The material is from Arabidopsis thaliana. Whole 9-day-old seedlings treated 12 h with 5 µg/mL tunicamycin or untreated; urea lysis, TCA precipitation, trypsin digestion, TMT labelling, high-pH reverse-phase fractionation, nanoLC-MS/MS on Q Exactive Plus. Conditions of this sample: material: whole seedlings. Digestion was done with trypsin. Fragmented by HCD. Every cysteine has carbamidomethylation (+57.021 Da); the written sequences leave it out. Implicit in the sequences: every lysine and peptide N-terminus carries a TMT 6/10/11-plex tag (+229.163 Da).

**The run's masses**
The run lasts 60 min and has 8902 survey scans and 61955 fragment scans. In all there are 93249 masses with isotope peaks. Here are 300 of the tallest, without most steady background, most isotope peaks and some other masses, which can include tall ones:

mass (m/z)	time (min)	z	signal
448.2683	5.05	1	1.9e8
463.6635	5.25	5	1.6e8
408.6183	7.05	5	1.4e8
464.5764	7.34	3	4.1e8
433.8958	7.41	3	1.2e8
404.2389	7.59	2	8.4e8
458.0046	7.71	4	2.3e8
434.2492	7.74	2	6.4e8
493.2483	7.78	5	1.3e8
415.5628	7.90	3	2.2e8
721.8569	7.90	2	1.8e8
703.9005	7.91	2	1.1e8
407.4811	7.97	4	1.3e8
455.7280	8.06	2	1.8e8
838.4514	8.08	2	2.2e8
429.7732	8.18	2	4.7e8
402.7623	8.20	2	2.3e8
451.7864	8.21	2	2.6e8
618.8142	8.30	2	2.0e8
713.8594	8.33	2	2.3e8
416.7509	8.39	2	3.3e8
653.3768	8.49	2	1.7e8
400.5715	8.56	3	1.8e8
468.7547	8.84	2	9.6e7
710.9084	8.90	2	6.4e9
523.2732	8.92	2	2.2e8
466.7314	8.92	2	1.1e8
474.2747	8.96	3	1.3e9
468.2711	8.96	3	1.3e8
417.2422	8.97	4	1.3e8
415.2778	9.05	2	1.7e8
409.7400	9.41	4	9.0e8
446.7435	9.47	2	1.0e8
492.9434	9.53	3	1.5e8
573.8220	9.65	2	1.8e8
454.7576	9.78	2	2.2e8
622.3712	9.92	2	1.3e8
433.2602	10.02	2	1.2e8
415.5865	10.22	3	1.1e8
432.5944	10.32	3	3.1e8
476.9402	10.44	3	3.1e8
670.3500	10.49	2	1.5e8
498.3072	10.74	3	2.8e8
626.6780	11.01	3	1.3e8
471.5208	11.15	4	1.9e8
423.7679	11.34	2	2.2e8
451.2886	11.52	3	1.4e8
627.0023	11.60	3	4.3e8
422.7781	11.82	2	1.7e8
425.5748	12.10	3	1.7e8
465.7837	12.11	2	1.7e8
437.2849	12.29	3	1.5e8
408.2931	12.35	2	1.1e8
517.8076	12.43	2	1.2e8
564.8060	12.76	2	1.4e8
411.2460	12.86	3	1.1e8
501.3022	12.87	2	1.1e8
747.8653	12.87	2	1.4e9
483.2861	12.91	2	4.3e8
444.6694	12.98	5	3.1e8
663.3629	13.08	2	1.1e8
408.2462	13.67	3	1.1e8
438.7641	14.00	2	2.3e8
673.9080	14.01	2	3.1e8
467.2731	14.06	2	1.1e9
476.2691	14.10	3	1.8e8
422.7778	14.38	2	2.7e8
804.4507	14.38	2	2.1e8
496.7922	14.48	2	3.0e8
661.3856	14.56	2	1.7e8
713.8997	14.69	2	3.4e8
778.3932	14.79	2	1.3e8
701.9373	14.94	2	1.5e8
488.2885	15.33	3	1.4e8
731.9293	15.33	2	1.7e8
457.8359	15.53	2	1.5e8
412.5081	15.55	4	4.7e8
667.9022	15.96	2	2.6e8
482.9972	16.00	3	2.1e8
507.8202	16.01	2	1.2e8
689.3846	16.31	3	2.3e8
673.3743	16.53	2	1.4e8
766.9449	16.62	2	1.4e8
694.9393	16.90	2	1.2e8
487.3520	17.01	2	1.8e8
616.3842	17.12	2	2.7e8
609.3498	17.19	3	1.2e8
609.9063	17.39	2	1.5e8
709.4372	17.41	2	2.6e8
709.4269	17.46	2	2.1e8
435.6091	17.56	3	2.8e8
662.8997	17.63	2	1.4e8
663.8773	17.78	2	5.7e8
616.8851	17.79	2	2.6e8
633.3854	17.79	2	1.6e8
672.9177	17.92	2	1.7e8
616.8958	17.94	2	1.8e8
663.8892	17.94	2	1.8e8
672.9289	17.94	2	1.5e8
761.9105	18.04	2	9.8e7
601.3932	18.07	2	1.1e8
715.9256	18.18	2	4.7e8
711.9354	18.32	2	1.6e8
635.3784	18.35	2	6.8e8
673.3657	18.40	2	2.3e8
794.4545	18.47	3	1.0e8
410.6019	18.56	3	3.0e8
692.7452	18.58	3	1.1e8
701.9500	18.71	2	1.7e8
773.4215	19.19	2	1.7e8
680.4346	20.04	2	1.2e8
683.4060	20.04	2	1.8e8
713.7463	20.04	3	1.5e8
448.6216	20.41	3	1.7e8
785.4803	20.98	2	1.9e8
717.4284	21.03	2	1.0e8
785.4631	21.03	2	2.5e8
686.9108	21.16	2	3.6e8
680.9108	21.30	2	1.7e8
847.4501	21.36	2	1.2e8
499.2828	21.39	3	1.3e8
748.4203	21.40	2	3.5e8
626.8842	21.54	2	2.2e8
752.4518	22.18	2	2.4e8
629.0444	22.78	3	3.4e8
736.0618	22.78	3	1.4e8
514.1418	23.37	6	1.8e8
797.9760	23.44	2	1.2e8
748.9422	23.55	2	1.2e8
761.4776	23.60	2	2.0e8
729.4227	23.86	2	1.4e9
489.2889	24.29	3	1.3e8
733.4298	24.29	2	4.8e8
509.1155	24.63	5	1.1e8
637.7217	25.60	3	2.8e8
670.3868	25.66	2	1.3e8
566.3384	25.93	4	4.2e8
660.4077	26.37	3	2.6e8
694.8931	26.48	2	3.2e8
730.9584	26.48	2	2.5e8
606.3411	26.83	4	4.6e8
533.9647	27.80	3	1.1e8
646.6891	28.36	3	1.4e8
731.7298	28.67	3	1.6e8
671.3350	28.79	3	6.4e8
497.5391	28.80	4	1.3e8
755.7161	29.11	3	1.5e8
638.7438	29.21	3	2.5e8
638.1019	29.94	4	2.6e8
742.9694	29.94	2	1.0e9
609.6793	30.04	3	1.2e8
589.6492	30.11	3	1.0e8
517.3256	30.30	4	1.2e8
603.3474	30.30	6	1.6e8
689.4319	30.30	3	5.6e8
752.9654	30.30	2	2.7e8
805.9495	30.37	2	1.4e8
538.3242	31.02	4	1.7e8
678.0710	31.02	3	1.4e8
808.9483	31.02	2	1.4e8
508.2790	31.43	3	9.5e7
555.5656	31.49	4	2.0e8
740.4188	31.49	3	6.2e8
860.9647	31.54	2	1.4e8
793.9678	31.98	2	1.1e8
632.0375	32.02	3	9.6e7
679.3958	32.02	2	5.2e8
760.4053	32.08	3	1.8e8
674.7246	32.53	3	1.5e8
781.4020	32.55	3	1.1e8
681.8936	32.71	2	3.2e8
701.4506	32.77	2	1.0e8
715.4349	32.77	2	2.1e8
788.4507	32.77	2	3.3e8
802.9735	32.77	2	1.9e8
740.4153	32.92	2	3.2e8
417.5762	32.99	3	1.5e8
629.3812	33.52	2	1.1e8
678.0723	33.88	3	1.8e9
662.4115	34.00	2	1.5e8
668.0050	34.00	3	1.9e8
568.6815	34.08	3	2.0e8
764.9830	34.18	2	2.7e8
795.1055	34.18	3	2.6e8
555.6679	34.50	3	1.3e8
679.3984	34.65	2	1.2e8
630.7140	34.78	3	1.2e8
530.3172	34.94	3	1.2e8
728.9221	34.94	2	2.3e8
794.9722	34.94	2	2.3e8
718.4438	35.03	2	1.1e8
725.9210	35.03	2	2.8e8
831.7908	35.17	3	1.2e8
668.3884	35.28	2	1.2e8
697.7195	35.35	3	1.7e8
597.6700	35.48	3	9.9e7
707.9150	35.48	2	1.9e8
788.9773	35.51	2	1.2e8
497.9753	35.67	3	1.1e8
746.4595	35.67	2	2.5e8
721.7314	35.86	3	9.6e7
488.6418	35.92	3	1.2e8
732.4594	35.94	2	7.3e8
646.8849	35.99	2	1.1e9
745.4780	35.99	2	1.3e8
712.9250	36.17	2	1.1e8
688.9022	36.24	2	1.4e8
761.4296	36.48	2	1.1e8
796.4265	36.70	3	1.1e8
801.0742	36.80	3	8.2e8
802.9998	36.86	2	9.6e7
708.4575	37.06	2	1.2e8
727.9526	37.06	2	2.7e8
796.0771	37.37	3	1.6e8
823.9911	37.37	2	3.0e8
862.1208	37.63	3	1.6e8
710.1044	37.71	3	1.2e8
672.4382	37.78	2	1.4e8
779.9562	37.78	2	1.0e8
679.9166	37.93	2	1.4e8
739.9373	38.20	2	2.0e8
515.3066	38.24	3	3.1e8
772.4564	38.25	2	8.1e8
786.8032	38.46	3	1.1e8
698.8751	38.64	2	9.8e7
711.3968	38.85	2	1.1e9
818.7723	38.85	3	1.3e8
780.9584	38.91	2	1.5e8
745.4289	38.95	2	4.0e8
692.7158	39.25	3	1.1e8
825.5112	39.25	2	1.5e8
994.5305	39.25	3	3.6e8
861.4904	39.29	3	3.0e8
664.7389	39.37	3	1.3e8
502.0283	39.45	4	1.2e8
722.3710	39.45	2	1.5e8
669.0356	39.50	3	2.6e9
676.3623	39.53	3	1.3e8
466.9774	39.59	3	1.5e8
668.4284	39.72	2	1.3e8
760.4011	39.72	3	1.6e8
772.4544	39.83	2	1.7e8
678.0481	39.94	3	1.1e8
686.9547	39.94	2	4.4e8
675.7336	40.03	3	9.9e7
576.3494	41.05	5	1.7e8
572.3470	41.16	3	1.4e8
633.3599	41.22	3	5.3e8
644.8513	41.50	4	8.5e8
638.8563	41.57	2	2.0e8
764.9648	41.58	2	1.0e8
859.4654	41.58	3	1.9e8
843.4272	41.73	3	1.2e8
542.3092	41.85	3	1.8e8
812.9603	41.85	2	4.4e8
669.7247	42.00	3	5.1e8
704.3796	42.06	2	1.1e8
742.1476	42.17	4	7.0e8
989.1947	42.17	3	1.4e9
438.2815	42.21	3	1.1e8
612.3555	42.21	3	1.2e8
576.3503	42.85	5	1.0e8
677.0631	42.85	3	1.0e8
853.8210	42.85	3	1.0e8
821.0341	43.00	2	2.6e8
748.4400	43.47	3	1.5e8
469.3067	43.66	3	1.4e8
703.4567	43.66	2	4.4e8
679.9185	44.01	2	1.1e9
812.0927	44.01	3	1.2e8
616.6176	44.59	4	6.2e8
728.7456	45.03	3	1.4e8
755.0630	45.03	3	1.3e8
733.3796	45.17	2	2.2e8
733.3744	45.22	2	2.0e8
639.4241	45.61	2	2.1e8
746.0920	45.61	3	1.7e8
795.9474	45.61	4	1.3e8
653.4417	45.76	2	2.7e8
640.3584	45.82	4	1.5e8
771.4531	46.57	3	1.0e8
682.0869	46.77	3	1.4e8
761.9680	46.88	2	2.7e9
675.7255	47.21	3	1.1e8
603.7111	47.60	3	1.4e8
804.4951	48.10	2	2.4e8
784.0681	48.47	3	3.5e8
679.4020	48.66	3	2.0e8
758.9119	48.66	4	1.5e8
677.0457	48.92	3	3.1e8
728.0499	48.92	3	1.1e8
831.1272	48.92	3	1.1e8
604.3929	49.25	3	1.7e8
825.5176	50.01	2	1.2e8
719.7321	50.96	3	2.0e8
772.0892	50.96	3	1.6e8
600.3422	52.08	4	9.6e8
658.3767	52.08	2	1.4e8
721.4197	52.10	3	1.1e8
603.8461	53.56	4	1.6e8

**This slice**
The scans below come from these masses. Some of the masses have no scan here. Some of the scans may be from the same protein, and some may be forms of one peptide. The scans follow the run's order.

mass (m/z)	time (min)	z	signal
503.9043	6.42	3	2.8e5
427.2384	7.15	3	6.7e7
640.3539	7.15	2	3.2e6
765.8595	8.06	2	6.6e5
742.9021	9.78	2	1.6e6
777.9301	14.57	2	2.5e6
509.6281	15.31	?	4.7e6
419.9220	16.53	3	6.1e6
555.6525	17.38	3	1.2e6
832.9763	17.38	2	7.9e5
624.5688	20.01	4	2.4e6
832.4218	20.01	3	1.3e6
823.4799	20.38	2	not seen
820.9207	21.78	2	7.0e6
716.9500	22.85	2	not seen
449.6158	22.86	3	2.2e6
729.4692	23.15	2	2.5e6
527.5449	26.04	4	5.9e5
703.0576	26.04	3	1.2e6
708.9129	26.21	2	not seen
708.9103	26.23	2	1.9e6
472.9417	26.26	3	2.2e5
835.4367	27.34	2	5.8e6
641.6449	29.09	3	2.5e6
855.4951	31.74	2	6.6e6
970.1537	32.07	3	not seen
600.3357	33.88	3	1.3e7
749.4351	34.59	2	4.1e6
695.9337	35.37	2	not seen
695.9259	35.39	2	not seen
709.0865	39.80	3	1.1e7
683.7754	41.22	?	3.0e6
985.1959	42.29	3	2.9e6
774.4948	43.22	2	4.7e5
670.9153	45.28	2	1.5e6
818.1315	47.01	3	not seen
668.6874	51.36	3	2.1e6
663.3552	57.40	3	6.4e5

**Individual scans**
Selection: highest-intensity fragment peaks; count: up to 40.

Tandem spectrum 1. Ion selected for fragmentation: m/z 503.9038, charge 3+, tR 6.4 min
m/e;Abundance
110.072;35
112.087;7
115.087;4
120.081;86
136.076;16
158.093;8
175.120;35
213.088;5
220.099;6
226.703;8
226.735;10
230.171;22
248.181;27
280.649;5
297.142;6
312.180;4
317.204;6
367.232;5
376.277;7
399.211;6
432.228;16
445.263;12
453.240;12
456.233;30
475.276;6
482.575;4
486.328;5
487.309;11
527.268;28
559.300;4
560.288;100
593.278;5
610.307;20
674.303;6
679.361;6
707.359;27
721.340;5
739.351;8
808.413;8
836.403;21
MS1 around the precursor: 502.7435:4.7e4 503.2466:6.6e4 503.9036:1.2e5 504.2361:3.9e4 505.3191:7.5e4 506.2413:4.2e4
Top hit: SQDFEM[+15.9949]AGSHR
ID confidence: 0.90
Matched peaks: 560.288 (b3), 120.081 (imm F), 110.072 (imm H), 175.120 (y1), 456.233 (y4), 527.268 (y5), 707.359 (b4), 230.171 (whole tag), 836.403 (b5), 610.307 (y6-CH4SO), 445.263 (b2), 158.093 (y1-NH3), 808.413 (a5), 739.351 (y7-CH4SO), 112.087 (imm R-NH3), 679.361 (a4), 399.211 (y3), 317.204 (b1), 674.303 (y6), 482.575 (parent-CH4SO 3+), 312.180 (y2)

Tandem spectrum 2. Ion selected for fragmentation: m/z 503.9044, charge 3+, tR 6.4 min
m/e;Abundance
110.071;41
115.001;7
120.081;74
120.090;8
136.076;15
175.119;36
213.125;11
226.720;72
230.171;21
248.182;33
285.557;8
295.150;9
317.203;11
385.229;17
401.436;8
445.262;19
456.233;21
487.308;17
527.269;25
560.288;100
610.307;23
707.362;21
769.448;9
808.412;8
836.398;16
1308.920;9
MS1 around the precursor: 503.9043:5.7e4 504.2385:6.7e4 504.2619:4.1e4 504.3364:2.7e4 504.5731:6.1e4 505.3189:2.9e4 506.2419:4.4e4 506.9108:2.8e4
Same precursor as scan 1 and at about the same time. The peaks in common include scan 1's b1, b2, b3, b4, b5, y1, y4 and y5.
Top hit: SQDFEM[+15.9949]AGSHR
ID confidence: 0.90
Matched peaks: 560.288 (b3), 120.081 (imm F), 110.071 (imm H), 175.119 (y1), 527.269 (y5), 610.307 (y6-CH4SO), 456.233 (y4), 707.362 (b4), 230.171 (whole tag), 445.262 (b2), 836.398 (b5), 317.203 (b1), 295.150 (y2-NH3), 808.412 (a5)

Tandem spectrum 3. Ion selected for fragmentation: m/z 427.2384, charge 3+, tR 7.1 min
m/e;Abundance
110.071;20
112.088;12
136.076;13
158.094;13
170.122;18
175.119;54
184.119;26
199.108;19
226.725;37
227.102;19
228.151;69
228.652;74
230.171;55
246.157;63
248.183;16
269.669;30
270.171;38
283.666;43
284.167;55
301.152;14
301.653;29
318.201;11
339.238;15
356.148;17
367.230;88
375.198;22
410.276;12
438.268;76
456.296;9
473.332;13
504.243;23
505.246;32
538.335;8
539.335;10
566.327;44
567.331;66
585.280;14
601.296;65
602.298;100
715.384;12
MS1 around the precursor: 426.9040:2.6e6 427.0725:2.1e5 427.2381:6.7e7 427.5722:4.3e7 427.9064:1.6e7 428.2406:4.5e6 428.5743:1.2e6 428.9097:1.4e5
Top hit: HAQLPEEAR
ID confidence: 0.90
Matched peaks: 367.230 (b1), 438.268 (b2), 228.151 (y2-H2O), 601.296 (y5), 246.157 (y2), 230.171 (whole tag), 175.119 (y1), 566.327 (b3), 283.666 (b3 2+), 184.119 (b1 2+), 504.243 (y4), 375.198 (y3), 110.071 (imm H), 227.102 (int PE), 199.108 (int PE-CO), 356.148 (int PEE), 339.238 (a1), 301.152 (y5 2+), 158.094 (y1-NH3), 112.088 (imm R-NH3), 410.276 (a2), 538.335 (a3)

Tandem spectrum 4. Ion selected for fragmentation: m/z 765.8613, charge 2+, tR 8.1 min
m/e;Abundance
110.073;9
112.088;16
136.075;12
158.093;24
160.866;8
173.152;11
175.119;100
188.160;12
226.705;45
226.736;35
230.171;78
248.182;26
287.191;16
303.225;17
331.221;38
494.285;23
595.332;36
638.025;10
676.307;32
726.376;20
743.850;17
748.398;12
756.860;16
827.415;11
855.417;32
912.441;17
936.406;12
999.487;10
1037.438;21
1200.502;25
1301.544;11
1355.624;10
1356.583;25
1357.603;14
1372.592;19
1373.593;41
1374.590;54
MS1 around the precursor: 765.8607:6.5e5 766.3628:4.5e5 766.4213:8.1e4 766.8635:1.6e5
Top hit: TYTMEGSNQDR
ID confidence: 0.99
Matched peaks: 175.119 (y1), 230.171 (whole tag), 331.221 (b1), 595.332 (b3), 855.417 (b5), 676.307 (y6), 1200.502 (y10), 158.093 (y1-NH3), 494.285 (b2), 1037.438 (y9), 726.376 (b4), 912.441 (b6), 303.225 (a1), 112.088 (imm R-NH3), 756.860 (parent-H2O 2+), 136.075 (imm Y), 827.415 (a5)

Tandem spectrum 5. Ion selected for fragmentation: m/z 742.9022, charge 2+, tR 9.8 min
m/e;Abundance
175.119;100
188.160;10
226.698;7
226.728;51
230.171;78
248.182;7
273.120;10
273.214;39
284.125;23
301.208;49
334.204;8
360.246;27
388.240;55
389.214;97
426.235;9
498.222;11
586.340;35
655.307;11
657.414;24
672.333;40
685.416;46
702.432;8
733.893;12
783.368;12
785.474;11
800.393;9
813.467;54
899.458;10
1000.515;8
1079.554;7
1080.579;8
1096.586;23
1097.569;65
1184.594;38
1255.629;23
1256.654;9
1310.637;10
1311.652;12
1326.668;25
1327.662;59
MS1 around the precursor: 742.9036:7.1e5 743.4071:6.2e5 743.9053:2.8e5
Top hit: ASPTVQPADVDR
ID confidence: 0.99
Matched peaks: 175.119 (y1), 389.214 (y3), 230.171 (whole tag), 1097.569 (y10), 388.240 (b2), 813.467 (b6), 301.208 (b1), 685.416 (b5), 672.333 (y6), 273.214 (a1), 1184.594 (y11), 586.340 (b4), 360.246 (a2), 657.414 (a5), 284.125 (int PAD), 1096.586 (b9), 733.893 (parent-H2O 2+), 783.368 (y7-NH3), 498.222 (int PADVD), 655.307 (y6-NH3), 785.474 (a6), 899.458 (y8), 273.120 (y2-NH3), 426.235 (int PTVQ), 800.393 (y7), 1000.515 (y9), 1079.554 (b9-NH3)

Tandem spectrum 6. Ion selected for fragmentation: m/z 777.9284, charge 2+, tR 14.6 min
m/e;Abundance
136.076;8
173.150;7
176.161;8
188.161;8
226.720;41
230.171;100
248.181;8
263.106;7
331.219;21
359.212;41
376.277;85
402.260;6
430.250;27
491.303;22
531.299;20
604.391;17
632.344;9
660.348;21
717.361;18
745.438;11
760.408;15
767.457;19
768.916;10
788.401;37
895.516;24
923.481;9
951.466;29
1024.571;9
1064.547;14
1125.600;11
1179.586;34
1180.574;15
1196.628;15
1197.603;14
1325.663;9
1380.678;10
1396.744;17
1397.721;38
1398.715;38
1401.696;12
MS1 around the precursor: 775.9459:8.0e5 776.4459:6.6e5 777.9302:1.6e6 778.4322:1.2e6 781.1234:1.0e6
Top hit: EATEGAYIDK
ID confidence: 0.99
Matched peaks: 230.171 (whole tag), 376.277 (y1), 359.212 (b1), 788.401 (b6), 1179.586 (b9), 951.466 (b7), 430.250 (b2), 895.516 (y6), 491.303 (y2), 660.348 (b4), 331.219 (a1), 531.299 (b3), 767.457 (y4), 717.361 (b5), 604.391 (y3), 760.408 (a6), 1196.628 (y9), 1180.574 (b9 iso1), 1064.547 (b8), 1125.600 (y8), 768.916 (parent-H2O 2+), 923.481 (a7), 1024.571 (y7), 632.344 (a4), 136.076 (imm Y), 402.260 (a2)

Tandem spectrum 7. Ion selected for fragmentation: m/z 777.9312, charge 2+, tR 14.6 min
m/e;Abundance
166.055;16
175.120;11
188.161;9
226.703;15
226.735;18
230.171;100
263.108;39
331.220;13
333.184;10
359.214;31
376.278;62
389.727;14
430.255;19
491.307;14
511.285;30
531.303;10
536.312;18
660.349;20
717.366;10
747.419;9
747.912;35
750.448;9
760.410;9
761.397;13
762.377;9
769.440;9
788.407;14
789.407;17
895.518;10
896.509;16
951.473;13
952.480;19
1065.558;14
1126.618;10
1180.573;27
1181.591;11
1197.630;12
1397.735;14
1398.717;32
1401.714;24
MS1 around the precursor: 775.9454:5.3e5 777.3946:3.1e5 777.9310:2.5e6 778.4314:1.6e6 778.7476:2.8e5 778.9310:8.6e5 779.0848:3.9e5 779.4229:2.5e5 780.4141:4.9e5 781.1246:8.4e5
Same precursor as scan 6 and at about the same time. Shared peaks include that scan's b3, b4, b5, b6, b7, y1, y2 and y6.
Top hit: EATEGAYIDK
ID confidence: 0.99
Matched peaks: 230.171 (whole tag), 376.278 (y1), 359.214 (b1), 660.349 (b4), 430.255 (b2), 491.307 (y2), 788.407 (b6), 951.473 (b7), 331.220 (a1), 531.303 (b3), 895.518 (y6), 717.366 (b5), 760.410 (a6)

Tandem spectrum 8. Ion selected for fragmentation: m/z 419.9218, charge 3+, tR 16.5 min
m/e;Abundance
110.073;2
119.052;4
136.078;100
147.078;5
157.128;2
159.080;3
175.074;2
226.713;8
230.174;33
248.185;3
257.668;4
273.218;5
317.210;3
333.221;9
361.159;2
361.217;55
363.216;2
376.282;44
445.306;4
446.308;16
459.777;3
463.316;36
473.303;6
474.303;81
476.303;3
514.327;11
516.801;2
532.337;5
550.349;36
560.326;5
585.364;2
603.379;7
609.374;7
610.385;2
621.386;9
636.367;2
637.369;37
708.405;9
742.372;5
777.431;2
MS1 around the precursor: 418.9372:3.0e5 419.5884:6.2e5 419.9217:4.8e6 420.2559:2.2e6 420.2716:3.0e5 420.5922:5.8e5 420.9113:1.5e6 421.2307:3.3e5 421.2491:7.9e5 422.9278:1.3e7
Top hit: MIYASSK
ID confidence: 0.65
Alternative assignments: MLYASSK (0.30)
Leucine and isoleucine cannot be told apart here.
Matched peaks (top candidate): 136.078 (imm Y), 474.303 (b2), 361.217 (b1), 376.282 (y1), 637.369 (b3), 550.349 (y3), 463.316 (y2), 230.174 (whole tag), 446.308 (a2), 333.221 (a1), 621.386 (y4), 708.405 (b4), 609.374 (a3), 603.379 (y4-H2O), 147.078 (int SS-CO), 532.337 (y3-H2O), 445.306 (y2-H2O), 159.080 (int AS), 175.074 (int SS), 777.431 (b5-H2O), 610.385 (a3 iso1)

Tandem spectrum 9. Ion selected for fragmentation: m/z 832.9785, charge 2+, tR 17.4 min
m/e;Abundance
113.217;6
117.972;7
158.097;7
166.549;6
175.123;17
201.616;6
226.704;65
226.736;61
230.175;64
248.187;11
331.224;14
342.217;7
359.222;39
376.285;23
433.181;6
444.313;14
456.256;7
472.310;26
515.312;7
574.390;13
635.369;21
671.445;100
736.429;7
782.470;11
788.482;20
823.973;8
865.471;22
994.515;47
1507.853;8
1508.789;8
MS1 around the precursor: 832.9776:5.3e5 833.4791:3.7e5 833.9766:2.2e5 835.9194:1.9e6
Top hit: EIYTEEPPTK
ID confidence: 0.99
Matched peaks: 671.445 (y4), 230.175 (whole tag), 994.515 (b6), 359.222 (b1), 472.310 (b2), 376.285 (y1), 865.471 (b5), 635.369 (b3), 444.313 (a2), 331.224 (a1), 574.390 (y3), 823.973 (parent-H2O 2+), 736.429 (b4)

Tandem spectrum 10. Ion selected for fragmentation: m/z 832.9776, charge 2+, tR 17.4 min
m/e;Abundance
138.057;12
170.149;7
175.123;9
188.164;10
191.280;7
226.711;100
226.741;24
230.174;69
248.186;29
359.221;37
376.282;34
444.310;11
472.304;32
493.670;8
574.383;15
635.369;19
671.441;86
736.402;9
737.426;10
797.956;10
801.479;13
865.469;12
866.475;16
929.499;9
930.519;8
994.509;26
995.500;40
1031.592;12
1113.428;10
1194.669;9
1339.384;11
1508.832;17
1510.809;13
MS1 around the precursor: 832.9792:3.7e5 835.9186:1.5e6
Same precursor as scan 9 and at about the same time. The peaks in common include scan 9's b1, b2, b3, b5, b6, y1, y3 and y4.
Top hit: EIYTEEPPTK
ID confidence: 0.99
Matched peaks: 671.441 (y4), 230.174 (whole tag), 359.221 (b1), 376.282 (y1), 472.304 (b2), 994.509 (b6), 635.369 (b3), 574.383 (y3), 865.469 (b5), 444.310 (a2)

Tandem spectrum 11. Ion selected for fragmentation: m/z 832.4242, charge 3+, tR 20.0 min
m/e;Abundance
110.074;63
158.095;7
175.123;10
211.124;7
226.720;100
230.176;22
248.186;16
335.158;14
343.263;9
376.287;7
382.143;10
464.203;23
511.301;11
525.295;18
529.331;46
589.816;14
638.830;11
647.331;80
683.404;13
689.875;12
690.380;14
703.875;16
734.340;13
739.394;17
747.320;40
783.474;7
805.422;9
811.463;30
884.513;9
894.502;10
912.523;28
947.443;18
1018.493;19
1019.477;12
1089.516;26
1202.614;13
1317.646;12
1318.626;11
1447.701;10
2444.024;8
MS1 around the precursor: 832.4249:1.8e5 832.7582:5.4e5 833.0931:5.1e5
Top hit: IGEPGQTHEDLAASLPADECR
ID confidence: 0.99
Matched peaks: 647.331 (b10 2+), 110.074 (imm H), 529.331 (b3), 747.320 (y6), 811.463 (b6), 912.523 (b7), 1089.516 (y10), 464.203 (y3), 230.176 (whole tag), 1018.493 (y9), 947.443 (y8), 525.295 (b8 2+), 739.394 (b12 2+), 703.875 (b11 2+), 589.816 (b9 2+), 335.158 (y2), 1202.614 (y11), 683.404 (b5), 1317.646 (y12), 382.143 (int HED), 894.502 (b7-H2O), 175.123 (y1), 343.263 (b1), 884.513 (a7), 783.474 (a6), 158.095 (y1-NH3)

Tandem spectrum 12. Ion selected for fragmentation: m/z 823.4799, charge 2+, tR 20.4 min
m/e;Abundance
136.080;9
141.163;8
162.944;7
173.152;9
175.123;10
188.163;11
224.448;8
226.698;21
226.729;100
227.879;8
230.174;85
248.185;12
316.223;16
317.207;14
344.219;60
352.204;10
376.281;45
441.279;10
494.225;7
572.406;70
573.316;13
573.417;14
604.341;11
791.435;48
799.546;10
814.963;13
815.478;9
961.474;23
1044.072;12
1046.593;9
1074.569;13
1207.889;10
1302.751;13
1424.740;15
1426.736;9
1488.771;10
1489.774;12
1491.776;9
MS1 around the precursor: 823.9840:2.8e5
Top hit: NPYNENLPVK
ID confidence: 0.99
Matched peaks: 230.174 (whole tag), 572.406 (y3), 344.219 (b1), 376.281 (y1), 961.474 (b6), 316.223 (a1), 573.417 (y3 iso1), 1074.569 (b7), 814.963 (parent-NH3 2+), 1302.751 (y9), 604.341 (b3), 441.279 (b2), 799.546 (y5), 136.080 (imm Y), 815.478 (parent-NH3 2+ iso1)

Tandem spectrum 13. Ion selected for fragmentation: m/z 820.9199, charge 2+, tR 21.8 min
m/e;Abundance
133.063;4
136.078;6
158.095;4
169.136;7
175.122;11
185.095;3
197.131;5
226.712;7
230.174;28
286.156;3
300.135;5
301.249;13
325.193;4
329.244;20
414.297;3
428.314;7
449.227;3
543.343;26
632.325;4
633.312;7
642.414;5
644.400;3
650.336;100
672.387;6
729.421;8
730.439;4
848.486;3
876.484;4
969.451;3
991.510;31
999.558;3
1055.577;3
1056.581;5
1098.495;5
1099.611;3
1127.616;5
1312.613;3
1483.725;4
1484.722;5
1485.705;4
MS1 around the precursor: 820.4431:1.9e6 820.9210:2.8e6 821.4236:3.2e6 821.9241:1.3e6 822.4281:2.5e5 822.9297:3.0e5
Top hit: VVDEGFDPSYGAR
ID confidence: 0.99
Matched peaks: 650.336 (y6), 991.510 (b7), 230.174 (whole tag), 543.343 (b3), 329.244 (b1), 301.249 (a1), 175.122 (y1), 428.314 (b2), 633.312 (y6-NH3), 672.387 (b4), 136.078 (imm Y), 1098.495 (y10), 632.325 (y6-H2O), 876.484 (b6), 158.095 (y1-NH3), 286.156 (y3-NH3), 848.486 (a6), 185.095 (int PS), 1312.613 (y12), 969.451 (y9), 644.400 (a4)

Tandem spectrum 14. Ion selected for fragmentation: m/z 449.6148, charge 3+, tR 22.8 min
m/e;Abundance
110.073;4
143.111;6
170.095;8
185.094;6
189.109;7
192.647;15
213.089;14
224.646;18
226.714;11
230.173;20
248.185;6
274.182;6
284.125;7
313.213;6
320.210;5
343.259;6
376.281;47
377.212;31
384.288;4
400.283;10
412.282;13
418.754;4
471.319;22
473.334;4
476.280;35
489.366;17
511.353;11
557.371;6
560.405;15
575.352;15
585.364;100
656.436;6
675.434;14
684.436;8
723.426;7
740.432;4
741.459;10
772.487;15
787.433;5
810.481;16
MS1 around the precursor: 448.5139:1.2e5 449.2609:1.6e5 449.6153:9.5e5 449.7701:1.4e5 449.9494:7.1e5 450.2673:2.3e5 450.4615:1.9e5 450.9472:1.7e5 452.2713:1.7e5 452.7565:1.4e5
Top hit: M[+15.9949]VVPDALK
ID confidence: 0.99
Matched peaks: 376.281 (y1), 476.280 (b2), 377.212 (b1), 230.173 (whole tag), 489.366 (y2), 560.405 (y3), 575.352 (b3), 772.487 (y5), 675.434 (y4), 412.282 (b2-CH4SO), 511.353 (b3-CH4SO), 723.426 (b5-CH4SO), 284.125 (int PDA), 787.433 (b5)

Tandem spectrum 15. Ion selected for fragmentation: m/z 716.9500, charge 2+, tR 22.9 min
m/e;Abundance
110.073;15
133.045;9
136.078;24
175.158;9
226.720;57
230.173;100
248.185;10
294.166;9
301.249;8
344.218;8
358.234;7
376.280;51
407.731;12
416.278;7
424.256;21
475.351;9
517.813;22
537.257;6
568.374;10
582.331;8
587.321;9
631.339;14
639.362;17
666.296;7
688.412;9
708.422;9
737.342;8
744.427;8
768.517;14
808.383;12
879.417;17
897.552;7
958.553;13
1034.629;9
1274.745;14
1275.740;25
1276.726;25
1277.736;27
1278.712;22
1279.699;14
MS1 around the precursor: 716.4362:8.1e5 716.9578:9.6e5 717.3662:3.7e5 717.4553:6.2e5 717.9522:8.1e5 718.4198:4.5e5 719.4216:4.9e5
Top hit: NEGTITLVK
ID confidence: 0.99
Matched peaks: 230.173 (whole tag), 376.280 (y1), 631.339 (b4), 958.553 (b7), 475.351 (y2), 344.218 (b1)

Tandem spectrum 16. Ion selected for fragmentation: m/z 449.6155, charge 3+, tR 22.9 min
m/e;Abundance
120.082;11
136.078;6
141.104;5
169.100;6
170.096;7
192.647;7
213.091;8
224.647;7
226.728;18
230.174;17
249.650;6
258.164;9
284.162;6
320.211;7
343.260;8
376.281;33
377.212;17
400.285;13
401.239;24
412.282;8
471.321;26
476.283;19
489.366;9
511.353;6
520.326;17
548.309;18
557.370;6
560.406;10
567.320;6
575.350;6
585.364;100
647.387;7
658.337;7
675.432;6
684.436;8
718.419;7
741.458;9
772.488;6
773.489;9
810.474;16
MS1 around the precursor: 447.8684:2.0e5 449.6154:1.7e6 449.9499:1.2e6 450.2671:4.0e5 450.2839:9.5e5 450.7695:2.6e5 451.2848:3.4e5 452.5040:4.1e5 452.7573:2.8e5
Same precursor as scan 14 and at about the same time. Recurring here: scan 14's b1, b2, b3, y1, y2, y3, y4 and y5.
Top hit: M[+15.9949]VVPDALK
ID confidence: 0.99
Matched peaks: 376.281 (y1), 476.283 (b2), 230.174 (whole tag), 377.212 (b1), 560.406 (y3), 489.366 (y2), 258.164 (y5 3+), 412.282 (b2-CH4SO), 511.353 (b3-CH4SO), 675.432 (y4), 575.350 (b3), 772.488 (y5)

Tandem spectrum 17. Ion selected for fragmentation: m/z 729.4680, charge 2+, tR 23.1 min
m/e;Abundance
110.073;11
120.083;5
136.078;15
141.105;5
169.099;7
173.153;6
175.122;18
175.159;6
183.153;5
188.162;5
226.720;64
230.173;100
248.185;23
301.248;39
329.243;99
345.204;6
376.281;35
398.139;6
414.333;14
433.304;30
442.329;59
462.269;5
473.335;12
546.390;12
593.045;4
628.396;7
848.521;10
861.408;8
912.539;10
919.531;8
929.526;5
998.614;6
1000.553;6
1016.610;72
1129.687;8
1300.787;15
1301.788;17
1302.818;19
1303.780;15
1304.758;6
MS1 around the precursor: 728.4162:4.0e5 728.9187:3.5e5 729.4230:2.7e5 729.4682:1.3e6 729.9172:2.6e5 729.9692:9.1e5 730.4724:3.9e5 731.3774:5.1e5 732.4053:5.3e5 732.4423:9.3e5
Top hit: VIPAGSSAIGK
ID confidence: 0.98
Matched peaks: 230.173 (whole tag), 329.243 (b1), 1016.610 (y9), 442.329 (b2), 301.248 (a1), 376.281 (y1), 433.304 (y2), 414.333 (a2), 546.390 (y3), 912.539 (b8), 848.521 (y7), 1129.687 (y10), 169.099 (int PA), 141.105 (int PA-CO)

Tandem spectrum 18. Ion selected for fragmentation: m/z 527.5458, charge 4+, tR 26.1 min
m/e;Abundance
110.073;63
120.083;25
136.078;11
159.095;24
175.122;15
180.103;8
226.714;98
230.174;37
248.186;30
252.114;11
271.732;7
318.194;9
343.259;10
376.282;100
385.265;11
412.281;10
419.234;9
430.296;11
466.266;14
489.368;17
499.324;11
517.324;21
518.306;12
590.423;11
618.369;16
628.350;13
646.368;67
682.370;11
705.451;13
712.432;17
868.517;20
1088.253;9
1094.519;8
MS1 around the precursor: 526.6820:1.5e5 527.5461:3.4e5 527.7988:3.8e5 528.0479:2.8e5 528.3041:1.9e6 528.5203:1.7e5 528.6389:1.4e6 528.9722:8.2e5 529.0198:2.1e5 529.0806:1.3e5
Top hit: LSSEVGWNHYDTIK
ID confidence: 0.99
Matched peaks: 376.282 (y1), 646.368 (b4), 110.073 (imm H), 230.174 (whole tag), 159.095 (imm W), 517.324 (b3), 868.517 (y5), 489.368 (y2), 618.369 (a4), 628.350 (b4-H2O), 705.451 (y4), 136.078 (imm Y), 252.114 (int NH), 499.324 (b3-H2O), 590.423 (y3), 430.296 (b2), 412.281 (b2-H2O), 343.259 (b1)

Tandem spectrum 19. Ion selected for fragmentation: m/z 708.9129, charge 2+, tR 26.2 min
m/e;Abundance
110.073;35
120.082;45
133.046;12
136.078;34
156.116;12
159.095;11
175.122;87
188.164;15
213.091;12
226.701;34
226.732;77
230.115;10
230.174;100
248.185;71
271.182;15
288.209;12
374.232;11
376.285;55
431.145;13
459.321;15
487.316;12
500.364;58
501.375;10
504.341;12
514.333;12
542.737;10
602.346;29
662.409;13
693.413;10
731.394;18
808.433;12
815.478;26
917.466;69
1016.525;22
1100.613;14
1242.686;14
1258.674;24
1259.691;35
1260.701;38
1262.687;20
Top hit: SGIDEADVLIR
ID confidence: 0.99
Matched peaks: 230.174 (whole tag), 175.122 (y1), 917.466 (b7), 500.364 (y4), 602.346 (b4), 815.478 (y7), 1016.525 (b8), 731.394 (b5), 459.321 (a3), 271.182 (y2-NH3), 1242.686 (b10), 1100.613 (y10), 431.145 (int DEAD), 487.316 (b3), 288.209 (y2), 374.232 (b2), 501.375 (y4 iso1)

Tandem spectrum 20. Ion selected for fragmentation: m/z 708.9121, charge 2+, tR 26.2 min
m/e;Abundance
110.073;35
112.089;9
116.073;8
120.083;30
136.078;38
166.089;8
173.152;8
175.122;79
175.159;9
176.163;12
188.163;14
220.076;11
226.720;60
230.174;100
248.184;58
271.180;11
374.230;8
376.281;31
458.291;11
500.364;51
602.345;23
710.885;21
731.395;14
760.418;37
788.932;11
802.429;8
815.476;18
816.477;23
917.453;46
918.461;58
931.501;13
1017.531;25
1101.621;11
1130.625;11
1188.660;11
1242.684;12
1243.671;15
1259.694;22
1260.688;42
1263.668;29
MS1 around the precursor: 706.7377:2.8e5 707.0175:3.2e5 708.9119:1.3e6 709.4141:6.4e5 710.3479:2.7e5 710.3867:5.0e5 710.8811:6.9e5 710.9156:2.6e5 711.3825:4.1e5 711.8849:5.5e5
Same precursor as scan 19 and at about the same time. Shared peaks include that scan's b2, b4, b5, b7, y1, y4 and y7.
Top hit: SGIDEADVLIR
ID confidence: 0.99
Matched peaks: 230.174 (whole tag), 175.122 (y1), 500.364 (y4), 917.453 (b7), 602.345 (b4), 815.476 (y7), 731.395 (b5), 271.180 (y2-NH3), 112.089 (imm R-NH3), 374.230 (b2), 802.429 (b6)

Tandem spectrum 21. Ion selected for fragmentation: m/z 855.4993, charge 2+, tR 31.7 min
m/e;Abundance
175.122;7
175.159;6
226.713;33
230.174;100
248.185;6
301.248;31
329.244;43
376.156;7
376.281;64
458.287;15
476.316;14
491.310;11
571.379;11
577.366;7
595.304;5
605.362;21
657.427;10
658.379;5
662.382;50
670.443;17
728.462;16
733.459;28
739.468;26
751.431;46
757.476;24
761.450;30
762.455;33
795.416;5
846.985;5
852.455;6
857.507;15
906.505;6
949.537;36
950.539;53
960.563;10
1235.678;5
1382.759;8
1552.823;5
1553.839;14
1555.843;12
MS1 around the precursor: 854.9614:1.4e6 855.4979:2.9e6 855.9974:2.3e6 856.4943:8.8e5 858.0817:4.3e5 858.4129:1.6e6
Top hit: VFEGVPTPYDK
ID confidence: 0.99
Matched peaks: 230.174 (whole tag), 376.281 (y1), 662.382 (b4), 751.431 (y4), 329.244 (b1), 949.537 (y6), 301.248 (a1), 761.450 (b5), 733.459 (a5), 605.362 (b3), 476.316 (b2), 491.310 (y2), 577.366 (a3), 376.156 (int PYD), 846.985 (parent-NH3 2+)

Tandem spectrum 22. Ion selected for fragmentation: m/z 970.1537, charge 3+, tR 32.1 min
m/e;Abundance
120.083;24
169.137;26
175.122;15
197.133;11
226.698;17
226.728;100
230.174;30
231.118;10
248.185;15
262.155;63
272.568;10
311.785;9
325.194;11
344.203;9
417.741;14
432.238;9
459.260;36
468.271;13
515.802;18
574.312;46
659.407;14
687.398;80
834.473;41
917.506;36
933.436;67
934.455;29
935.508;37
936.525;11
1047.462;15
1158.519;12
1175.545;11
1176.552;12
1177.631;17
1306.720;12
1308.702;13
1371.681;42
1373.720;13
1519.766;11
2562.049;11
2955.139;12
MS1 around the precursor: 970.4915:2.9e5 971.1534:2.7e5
Top hit: SDAALFTLEEGSSPVQNPSTAAEDSR
ID confidence: 0.99
Matched peaks: 687.398 (b5), 933.436 (y9), 262.155 (y2), 574.312 (b4), 1371.681 (y13), 834.473 (b6), 935.508 (b7), 917.506 (b7-H2O), 230.174 (whole tag), 934.455 (y9 iso1), 169.137 (int PV-CO), 120.083 (imm F), 1177.631 (b9), 1047.462 (y10), 175.122 (y1), 659.407 (a5), 1306.720 (b10), 1158.519 (y11-NH3), 1176.552 (y11 iso1), 197.133 (int PV), 936.525 (b7 iso1), 1175.545 (y11), 325.194 (int PVQ), 1519.766 (b13-H2O), 432.238 (b2)

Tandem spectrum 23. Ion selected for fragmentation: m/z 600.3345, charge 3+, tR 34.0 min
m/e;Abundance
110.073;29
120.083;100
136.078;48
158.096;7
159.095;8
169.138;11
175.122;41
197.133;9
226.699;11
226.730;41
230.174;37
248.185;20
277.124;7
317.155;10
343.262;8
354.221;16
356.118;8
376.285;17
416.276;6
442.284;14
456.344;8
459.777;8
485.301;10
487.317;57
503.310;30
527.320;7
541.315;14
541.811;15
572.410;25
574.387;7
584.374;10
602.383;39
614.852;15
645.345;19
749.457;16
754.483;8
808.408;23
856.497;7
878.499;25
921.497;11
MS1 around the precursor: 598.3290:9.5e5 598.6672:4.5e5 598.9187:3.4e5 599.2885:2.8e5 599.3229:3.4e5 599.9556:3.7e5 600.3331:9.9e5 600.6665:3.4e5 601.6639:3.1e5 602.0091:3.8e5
Top hit: SVSVFELYNEQVR
ID confidence: 0.99
Matched peaks: 120.083 (imm F), 136.078 (imm Y), 175.122 (y1), 602.383 (b4), 230.174 (whole tag), 503.310 (b3), 878.499 (b6), 808.408 (y6), 645.345 (y5), 749.457 (b5), 921.497 (y7), 485.301 (b3-H2O), 584.374 (b4-H2O), 574.387 (a4), 158.096 (y1-NH3), 277.124 (int FE), 416.276 (b2)

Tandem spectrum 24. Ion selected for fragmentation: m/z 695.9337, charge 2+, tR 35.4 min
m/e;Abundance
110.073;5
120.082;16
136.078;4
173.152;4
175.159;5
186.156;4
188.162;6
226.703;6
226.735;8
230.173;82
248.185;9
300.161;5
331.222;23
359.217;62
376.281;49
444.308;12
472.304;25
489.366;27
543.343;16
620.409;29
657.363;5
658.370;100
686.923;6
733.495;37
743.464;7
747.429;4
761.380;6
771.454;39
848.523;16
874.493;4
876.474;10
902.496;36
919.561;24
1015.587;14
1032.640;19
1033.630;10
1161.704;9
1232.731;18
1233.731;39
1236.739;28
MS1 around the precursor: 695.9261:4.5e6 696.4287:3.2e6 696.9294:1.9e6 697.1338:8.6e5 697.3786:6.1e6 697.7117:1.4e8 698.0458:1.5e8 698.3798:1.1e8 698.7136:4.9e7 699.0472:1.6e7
Top hit: EIADIMLK
ID confidence: 0.99
Matched peaks: 658.370 (b4), 230.173 (whole tag), 359.217 (b1), 376.281 (y1), 771.454 (b5), 733.495 (y4), 902.496 (b6), 620.409 (y3), 489.366 (y2), 472.304 (b2), 919.561 (y6), 331.222 (a1), 1032.640 (y7), 543.343 (b3), 848.523 (y5), 1015.587 (b7), 444.308 (a2), 1033.630 (y7 iso1), 743.464 (a5), 686.923 (parent-H2O 2+), 300.161 (int IAD), 874.493 (a6)

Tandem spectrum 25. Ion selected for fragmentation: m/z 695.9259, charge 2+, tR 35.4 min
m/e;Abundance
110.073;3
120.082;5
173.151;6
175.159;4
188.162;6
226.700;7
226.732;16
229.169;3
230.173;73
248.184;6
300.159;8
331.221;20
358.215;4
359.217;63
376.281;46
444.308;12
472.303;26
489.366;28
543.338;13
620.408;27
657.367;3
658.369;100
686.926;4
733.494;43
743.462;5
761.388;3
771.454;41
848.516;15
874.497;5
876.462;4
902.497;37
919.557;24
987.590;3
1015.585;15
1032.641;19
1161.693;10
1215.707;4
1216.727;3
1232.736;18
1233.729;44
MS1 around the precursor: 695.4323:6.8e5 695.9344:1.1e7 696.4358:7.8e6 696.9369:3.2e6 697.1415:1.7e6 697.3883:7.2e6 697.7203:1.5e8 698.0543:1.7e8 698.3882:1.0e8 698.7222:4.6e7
The same precursor as scan 24 and at about the same time. Shared peaks include scan 24's b7, y1, y2, y3, y4, y5, y6 and y7.
Top hit: EIADIMLK
ID confidence: 0.99
Matched peaks: 658.369 (b4), 230.173 (whole tag), 359.217 (b1), 376.281 (y1), 733.494 (y4), 771.454 (b5), 902.497 (b6), 489.366 (y2), 620.408 (y3), 472.303 (b2), 919.557 (y6), 331.221 (a1), 1032.641 (y7), 1015.585 (b7), 848.516 (y5), 543.338 (b3), 444.308 (a2), 300.159 (int IAD), 743.462 (a5), 874.497 (a6), 358.215 (int IML), 686.926 (parent-H2O 2+), 987.590 (a7)

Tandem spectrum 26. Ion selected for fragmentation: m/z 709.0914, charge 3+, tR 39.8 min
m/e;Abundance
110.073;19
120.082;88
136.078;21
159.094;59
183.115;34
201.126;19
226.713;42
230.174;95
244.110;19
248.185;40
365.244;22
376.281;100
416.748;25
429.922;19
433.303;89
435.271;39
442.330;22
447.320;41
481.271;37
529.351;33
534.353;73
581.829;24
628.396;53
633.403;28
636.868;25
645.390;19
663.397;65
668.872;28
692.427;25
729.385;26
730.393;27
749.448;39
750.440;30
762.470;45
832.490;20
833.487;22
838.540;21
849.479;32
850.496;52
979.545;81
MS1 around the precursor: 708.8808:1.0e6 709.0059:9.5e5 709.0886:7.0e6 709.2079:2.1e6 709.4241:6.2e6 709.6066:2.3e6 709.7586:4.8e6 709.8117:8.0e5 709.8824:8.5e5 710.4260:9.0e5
Top hit: LVSYGTEVTAIVETGK
ID confidence: 0.99
Matched peaks: 376.281 (y1), 230.174 (whole tag), 433.303 (y2), 979.545 (b7), 534.353 (y3), 663.397 (y4), 850.496 (b6), 762.470 (y5), 749.448 (b5), 183.115 (int VT-H2O), 750.440 (b5 iso1), 692.427 (b4), 442.330 (b2), 136.078 (imm Y), 832.490 (b6-H2O), 645.390 (y4-H2O), 201.126 (int VT)

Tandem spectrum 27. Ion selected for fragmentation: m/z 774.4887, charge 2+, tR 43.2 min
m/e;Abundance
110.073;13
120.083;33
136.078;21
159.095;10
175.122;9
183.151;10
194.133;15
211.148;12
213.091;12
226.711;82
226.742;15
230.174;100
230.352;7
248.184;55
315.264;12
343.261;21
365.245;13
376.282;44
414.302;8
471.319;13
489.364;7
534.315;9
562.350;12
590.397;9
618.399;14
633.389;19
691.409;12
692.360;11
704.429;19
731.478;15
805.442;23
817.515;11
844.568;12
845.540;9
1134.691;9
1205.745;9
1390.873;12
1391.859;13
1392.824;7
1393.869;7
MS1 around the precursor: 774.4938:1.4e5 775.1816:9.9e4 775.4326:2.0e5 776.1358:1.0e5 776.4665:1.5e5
Top hit: LAGFLLAAGEK
ID confidence: 0.99
Matched peaks: 230.174 (whole tag), 376.282 (y1), 120.083 (imm F), 343.261 (b1), 633.389 (y4), 704.429 (y5), 731.478 (b5), 618.399 (b4), 471.319 (b3), 562.350 (y3), 315.264 (a1), 844.568 (b6), 817.515 (y6), 1205.745 (y10), 590.397 (a4), 1134.691 (y9), 414.302 (b2)

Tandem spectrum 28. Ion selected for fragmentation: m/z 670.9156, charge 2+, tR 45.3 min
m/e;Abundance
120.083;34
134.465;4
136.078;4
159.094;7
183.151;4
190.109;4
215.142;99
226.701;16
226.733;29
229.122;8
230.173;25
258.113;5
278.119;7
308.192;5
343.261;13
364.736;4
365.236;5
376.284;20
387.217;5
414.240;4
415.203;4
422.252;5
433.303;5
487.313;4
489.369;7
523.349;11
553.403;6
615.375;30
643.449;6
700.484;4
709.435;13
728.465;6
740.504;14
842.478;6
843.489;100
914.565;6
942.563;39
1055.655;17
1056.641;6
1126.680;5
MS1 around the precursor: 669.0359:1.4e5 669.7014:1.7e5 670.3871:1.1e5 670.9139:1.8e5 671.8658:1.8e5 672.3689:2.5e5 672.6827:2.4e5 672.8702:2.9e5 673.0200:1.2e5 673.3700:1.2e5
Top hit: LGSQLDVLAPV
ID confidence: 0.99
Matched peaks: 843.489 (b6), 215.142 (y2), 942.563 (b7), 615.375 (b4), 230.173 (whole tag), 1055.655 (b8), 343.261 (b1), 229.122 (int LD), 914.565 (a7), 728.465 (b5), 1056.641 (b8 iso1), 1126.680 (b9), 487.313 (b3)

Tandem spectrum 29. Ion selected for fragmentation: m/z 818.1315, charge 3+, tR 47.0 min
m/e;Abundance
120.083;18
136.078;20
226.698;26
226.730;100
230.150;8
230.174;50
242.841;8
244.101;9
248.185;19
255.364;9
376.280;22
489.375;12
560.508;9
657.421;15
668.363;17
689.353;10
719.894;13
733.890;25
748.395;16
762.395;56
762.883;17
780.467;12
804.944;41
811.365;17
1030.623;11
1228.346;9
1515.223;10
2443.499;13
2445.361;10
Top hit: no reliable match

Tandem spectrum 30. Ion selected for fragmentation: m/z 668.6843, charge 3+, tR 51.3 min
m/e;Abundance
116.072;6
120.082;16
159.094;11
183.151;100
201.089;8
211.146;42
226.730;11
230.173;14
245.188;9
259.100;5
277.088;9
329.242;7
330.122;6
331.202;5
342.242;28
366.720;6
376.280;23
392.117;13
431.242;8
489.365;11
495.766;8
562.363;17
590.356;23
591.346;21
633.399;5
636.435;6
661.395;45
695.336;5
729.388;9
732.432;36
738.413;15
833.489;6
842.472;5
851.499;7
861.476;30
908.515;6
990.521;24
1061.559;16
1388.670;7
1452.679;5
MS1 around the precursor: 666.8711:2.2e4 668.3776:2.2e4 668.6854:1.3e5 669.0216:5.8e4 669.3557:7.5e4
Top hit: VGGFAAEEAM[+15.9949]EDPIPIL
ID confidence: 0.99
Matched peaks: 661.395 (b5), 732.432 (b6), 861.476 (b7), 342.242 (y3), 990.521 (b8), 590.356 (b4), 562.363 (a4), 120.082 (imm F), 1061.559 (b9), 230.173 (whole tag), 392.117 (int M[+15.9949]ED), 245.188 (y2), 1388.670 (b12-CH4SO), 329.242 (b1), 833.489 (a7), 1452.679 (b12), 633.399 (a5)
Looks chimeric with: VFDFLGEQSDFLK (3+, m/z 668.38): 376.280 (y1), 489.365 (y2), 591.346 (b3), 636.435 (y3), 738.413 (b4), 851.499 (b5), 908.515 (b6)

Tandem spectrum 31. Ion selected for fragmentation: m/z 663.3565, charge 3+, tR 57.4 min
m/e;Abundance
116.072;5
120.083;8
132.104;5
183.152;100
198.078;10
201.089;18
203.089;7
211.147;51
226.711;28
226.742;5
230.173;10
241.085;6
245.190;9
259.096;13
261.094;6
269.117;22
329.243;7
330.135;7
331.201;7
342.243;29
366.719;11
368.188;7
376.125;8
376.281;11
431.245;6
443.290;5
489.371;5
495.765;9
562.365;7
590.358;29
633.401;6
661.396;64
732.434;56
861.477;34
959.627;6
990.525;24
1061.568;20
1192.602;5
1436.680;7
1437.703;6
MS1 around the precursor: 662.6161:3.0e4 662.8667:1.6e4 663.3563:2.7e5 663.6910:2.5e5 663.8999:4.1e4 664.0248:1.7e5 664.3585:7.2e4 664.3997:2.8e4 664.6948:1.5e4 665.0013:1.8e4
Compared with scan 30, this peptide measures about 15.98 Da lighter. The peaks in common include scan 30's b4, b5, b6, b7, b8, b9, y2 and y3. Shifted by that mass: scan 30's b12 to 1436.680.
Top hit: VGGFAAEEAMEDPIPIL
ID confidence: 0.99
Matched peaks: 183.152 (int PI-CO), 661.396 (b5), 732.434 (b6), 211.147 (int PI), 861.477 (b7), 342.243 (y3), 590.358 (b4), 990.525 (b8), 1061.568 (b9), 201.089 (int AE), 259.096 (int EE), 230.173 (whole tag), 245.190 (y2), 376.125 (int MED), 120.083 (imm F), 203.089 (int AM), 1436.680 (b12), 562.365 (a4), 329.243 (b1), 330.135 (int AEE), 241.085 (int EE-H2O), 633.401 (a5), 261.094 (int ME), 1437.703 (b12 iso1), 1192.602 (b10), 132.104 (y1), 443.290 (b3)

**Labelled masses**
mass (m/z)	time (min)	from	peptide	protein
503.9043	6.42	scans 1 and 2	SQDFEM[+15.9949]AGSHR	CLPC2
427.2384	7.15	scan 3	HAQLPEEAR	CLPC2
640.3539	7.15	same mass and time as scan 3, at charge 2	HAQLPEEAR	CLPC2
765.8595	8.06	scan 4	TYTMEGSNQDR	KIN14B
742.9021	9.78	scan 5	ASPTVQPADVDR	a variant or close relative of KIN14B
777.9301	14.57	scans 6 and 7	EATEGAYIDK	DNA-directed RNA polymerase (A0A7G2E8K7)
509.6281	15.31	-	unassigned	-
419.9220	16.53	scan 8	MIYASSK (I or L uncertain)	ADF3 (or a close relative)
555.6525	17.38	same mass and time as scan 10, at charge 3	EIYTEEPPTK	hypothetical protein (A0A5S9TFP6)
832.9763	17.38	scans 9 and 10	EIYTEEPPTK	hypothetical protein (A0A5S9TFP6)
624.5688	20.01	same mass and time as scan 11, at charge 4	IGEPGQTHEDLAASLPADECR	ADF3
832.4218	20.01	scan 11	IGEPGQTHEDLAASLPADECR	ADF3
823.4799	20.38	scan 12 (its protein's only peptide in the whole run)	NPYNENLPVK	CPSF30 (rests on one peptide)
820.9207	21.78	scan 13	VVDEGFDPSYGAR	CLPC2
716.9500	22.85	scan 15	NEGTITLVK	KIN14B
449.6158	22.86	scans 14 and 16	M[+15.9949]VVPDALK	RPL13AA
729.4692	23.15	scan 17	VIPAGSSAIGK	DNA-directed RNA polymerase (A0A7G2E8K7)
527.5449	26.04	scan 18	LSSEVGWNHYDTIK	RPL13AA (or a close relative)
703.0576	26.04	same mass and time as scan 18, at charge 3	LSSEVGWNHYDTIK	RPL13AA (or a close relative)
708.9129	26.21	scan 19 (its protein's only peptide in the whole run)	SGIDEADVLIR	VTI12 (rests on one peptide)
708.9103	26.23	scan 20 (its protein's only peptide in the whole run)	SGIDEADVLIR	VTI12 (rests on one peptide)
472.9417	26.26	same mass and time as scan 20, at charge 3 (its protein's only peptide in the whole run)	SGIDEADVLIR	VTI12 (rests on one peptide)
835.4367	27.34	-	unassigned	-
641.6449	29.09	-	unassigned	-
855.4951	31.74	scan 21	VFEGVPTPYDK	RPL13AA
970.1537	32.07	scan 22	SDAALFTLEEGSSPVQNPSTAAEDSR	KIN14B
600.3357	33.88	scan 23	SVSVFELYNEQVR	KIN14B
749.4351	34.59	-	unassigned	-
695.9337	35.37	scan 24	EIADIMLK	CLPC2
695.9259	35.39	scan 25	EIADIMLK	CLPC2
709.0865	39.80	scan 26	LVSYGTEVTAIVETGK	hypothetical protein (A0A5S9TFP6)
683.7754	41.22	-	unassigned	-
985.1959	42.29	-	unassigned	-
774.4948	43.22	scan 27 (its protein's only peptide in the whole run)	LAGFLLAAGEK	CLPR2 (rests on one peptide)
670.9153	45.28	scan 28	LGSQLDVLAPV	RPL13AA (or a close relative)
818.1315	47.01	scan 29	unassigned	-
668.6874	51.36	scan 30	VGGFAAEEAM[+15.9949]EDPIPIL	CLPC2
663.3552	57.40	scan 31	VGGFAAEEAMEDPIPIL	CLPC2

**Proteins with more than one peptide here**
- Scans 1, 2, 3, 13, 24, 25, 30 and 31: 5 peptides of Chaperone protein ClpC2, chloroplastic (CLPC2, Q9SXJ7). These scans cover residues 521-529, 548-558, 845-852, 875-887 and 936-952 of its 952 residues.
- Scans 4, 5, 15, 22 and 23: 5 peptides of Kinesin-like protein KIN-14B (KIN14B, Q9FKP4) or of its close relatives.
- Scans 6, 7 and 17: 2 peptides of DNA-directed RNA polymerase (AT9943_LOCUS7537, A0A7G2E8K7). These scans cover residues 1080-1089 and 1175-1185 of its 1191 residues.
- Scans 8 and 11: 2 peptides of Actin-depolymerizing factor 3 (ADF3, Q9ZSK4). These scans cover residues 46-66 and 101-107 of its 139 residues. 1 of the peptides could also come from a close relative.
- Scans 9, 10 and 26: 2 peptides of hypothetical protein (AT9943_LOCUS759, A0A5S9TFP6). These scans cover residues 74-89 and 109-118 of its 180 residues.
- Scans 14, 16, 18, 21 and 28: 4 peptides of Large ribosomal subunit protein uL13z (RPL13AA, Q9SFU1). These scans cover residues 109-119, 123-130, 146-159 and 194-204 of its 206 residues. 2 of the peptides could also come from a close relative.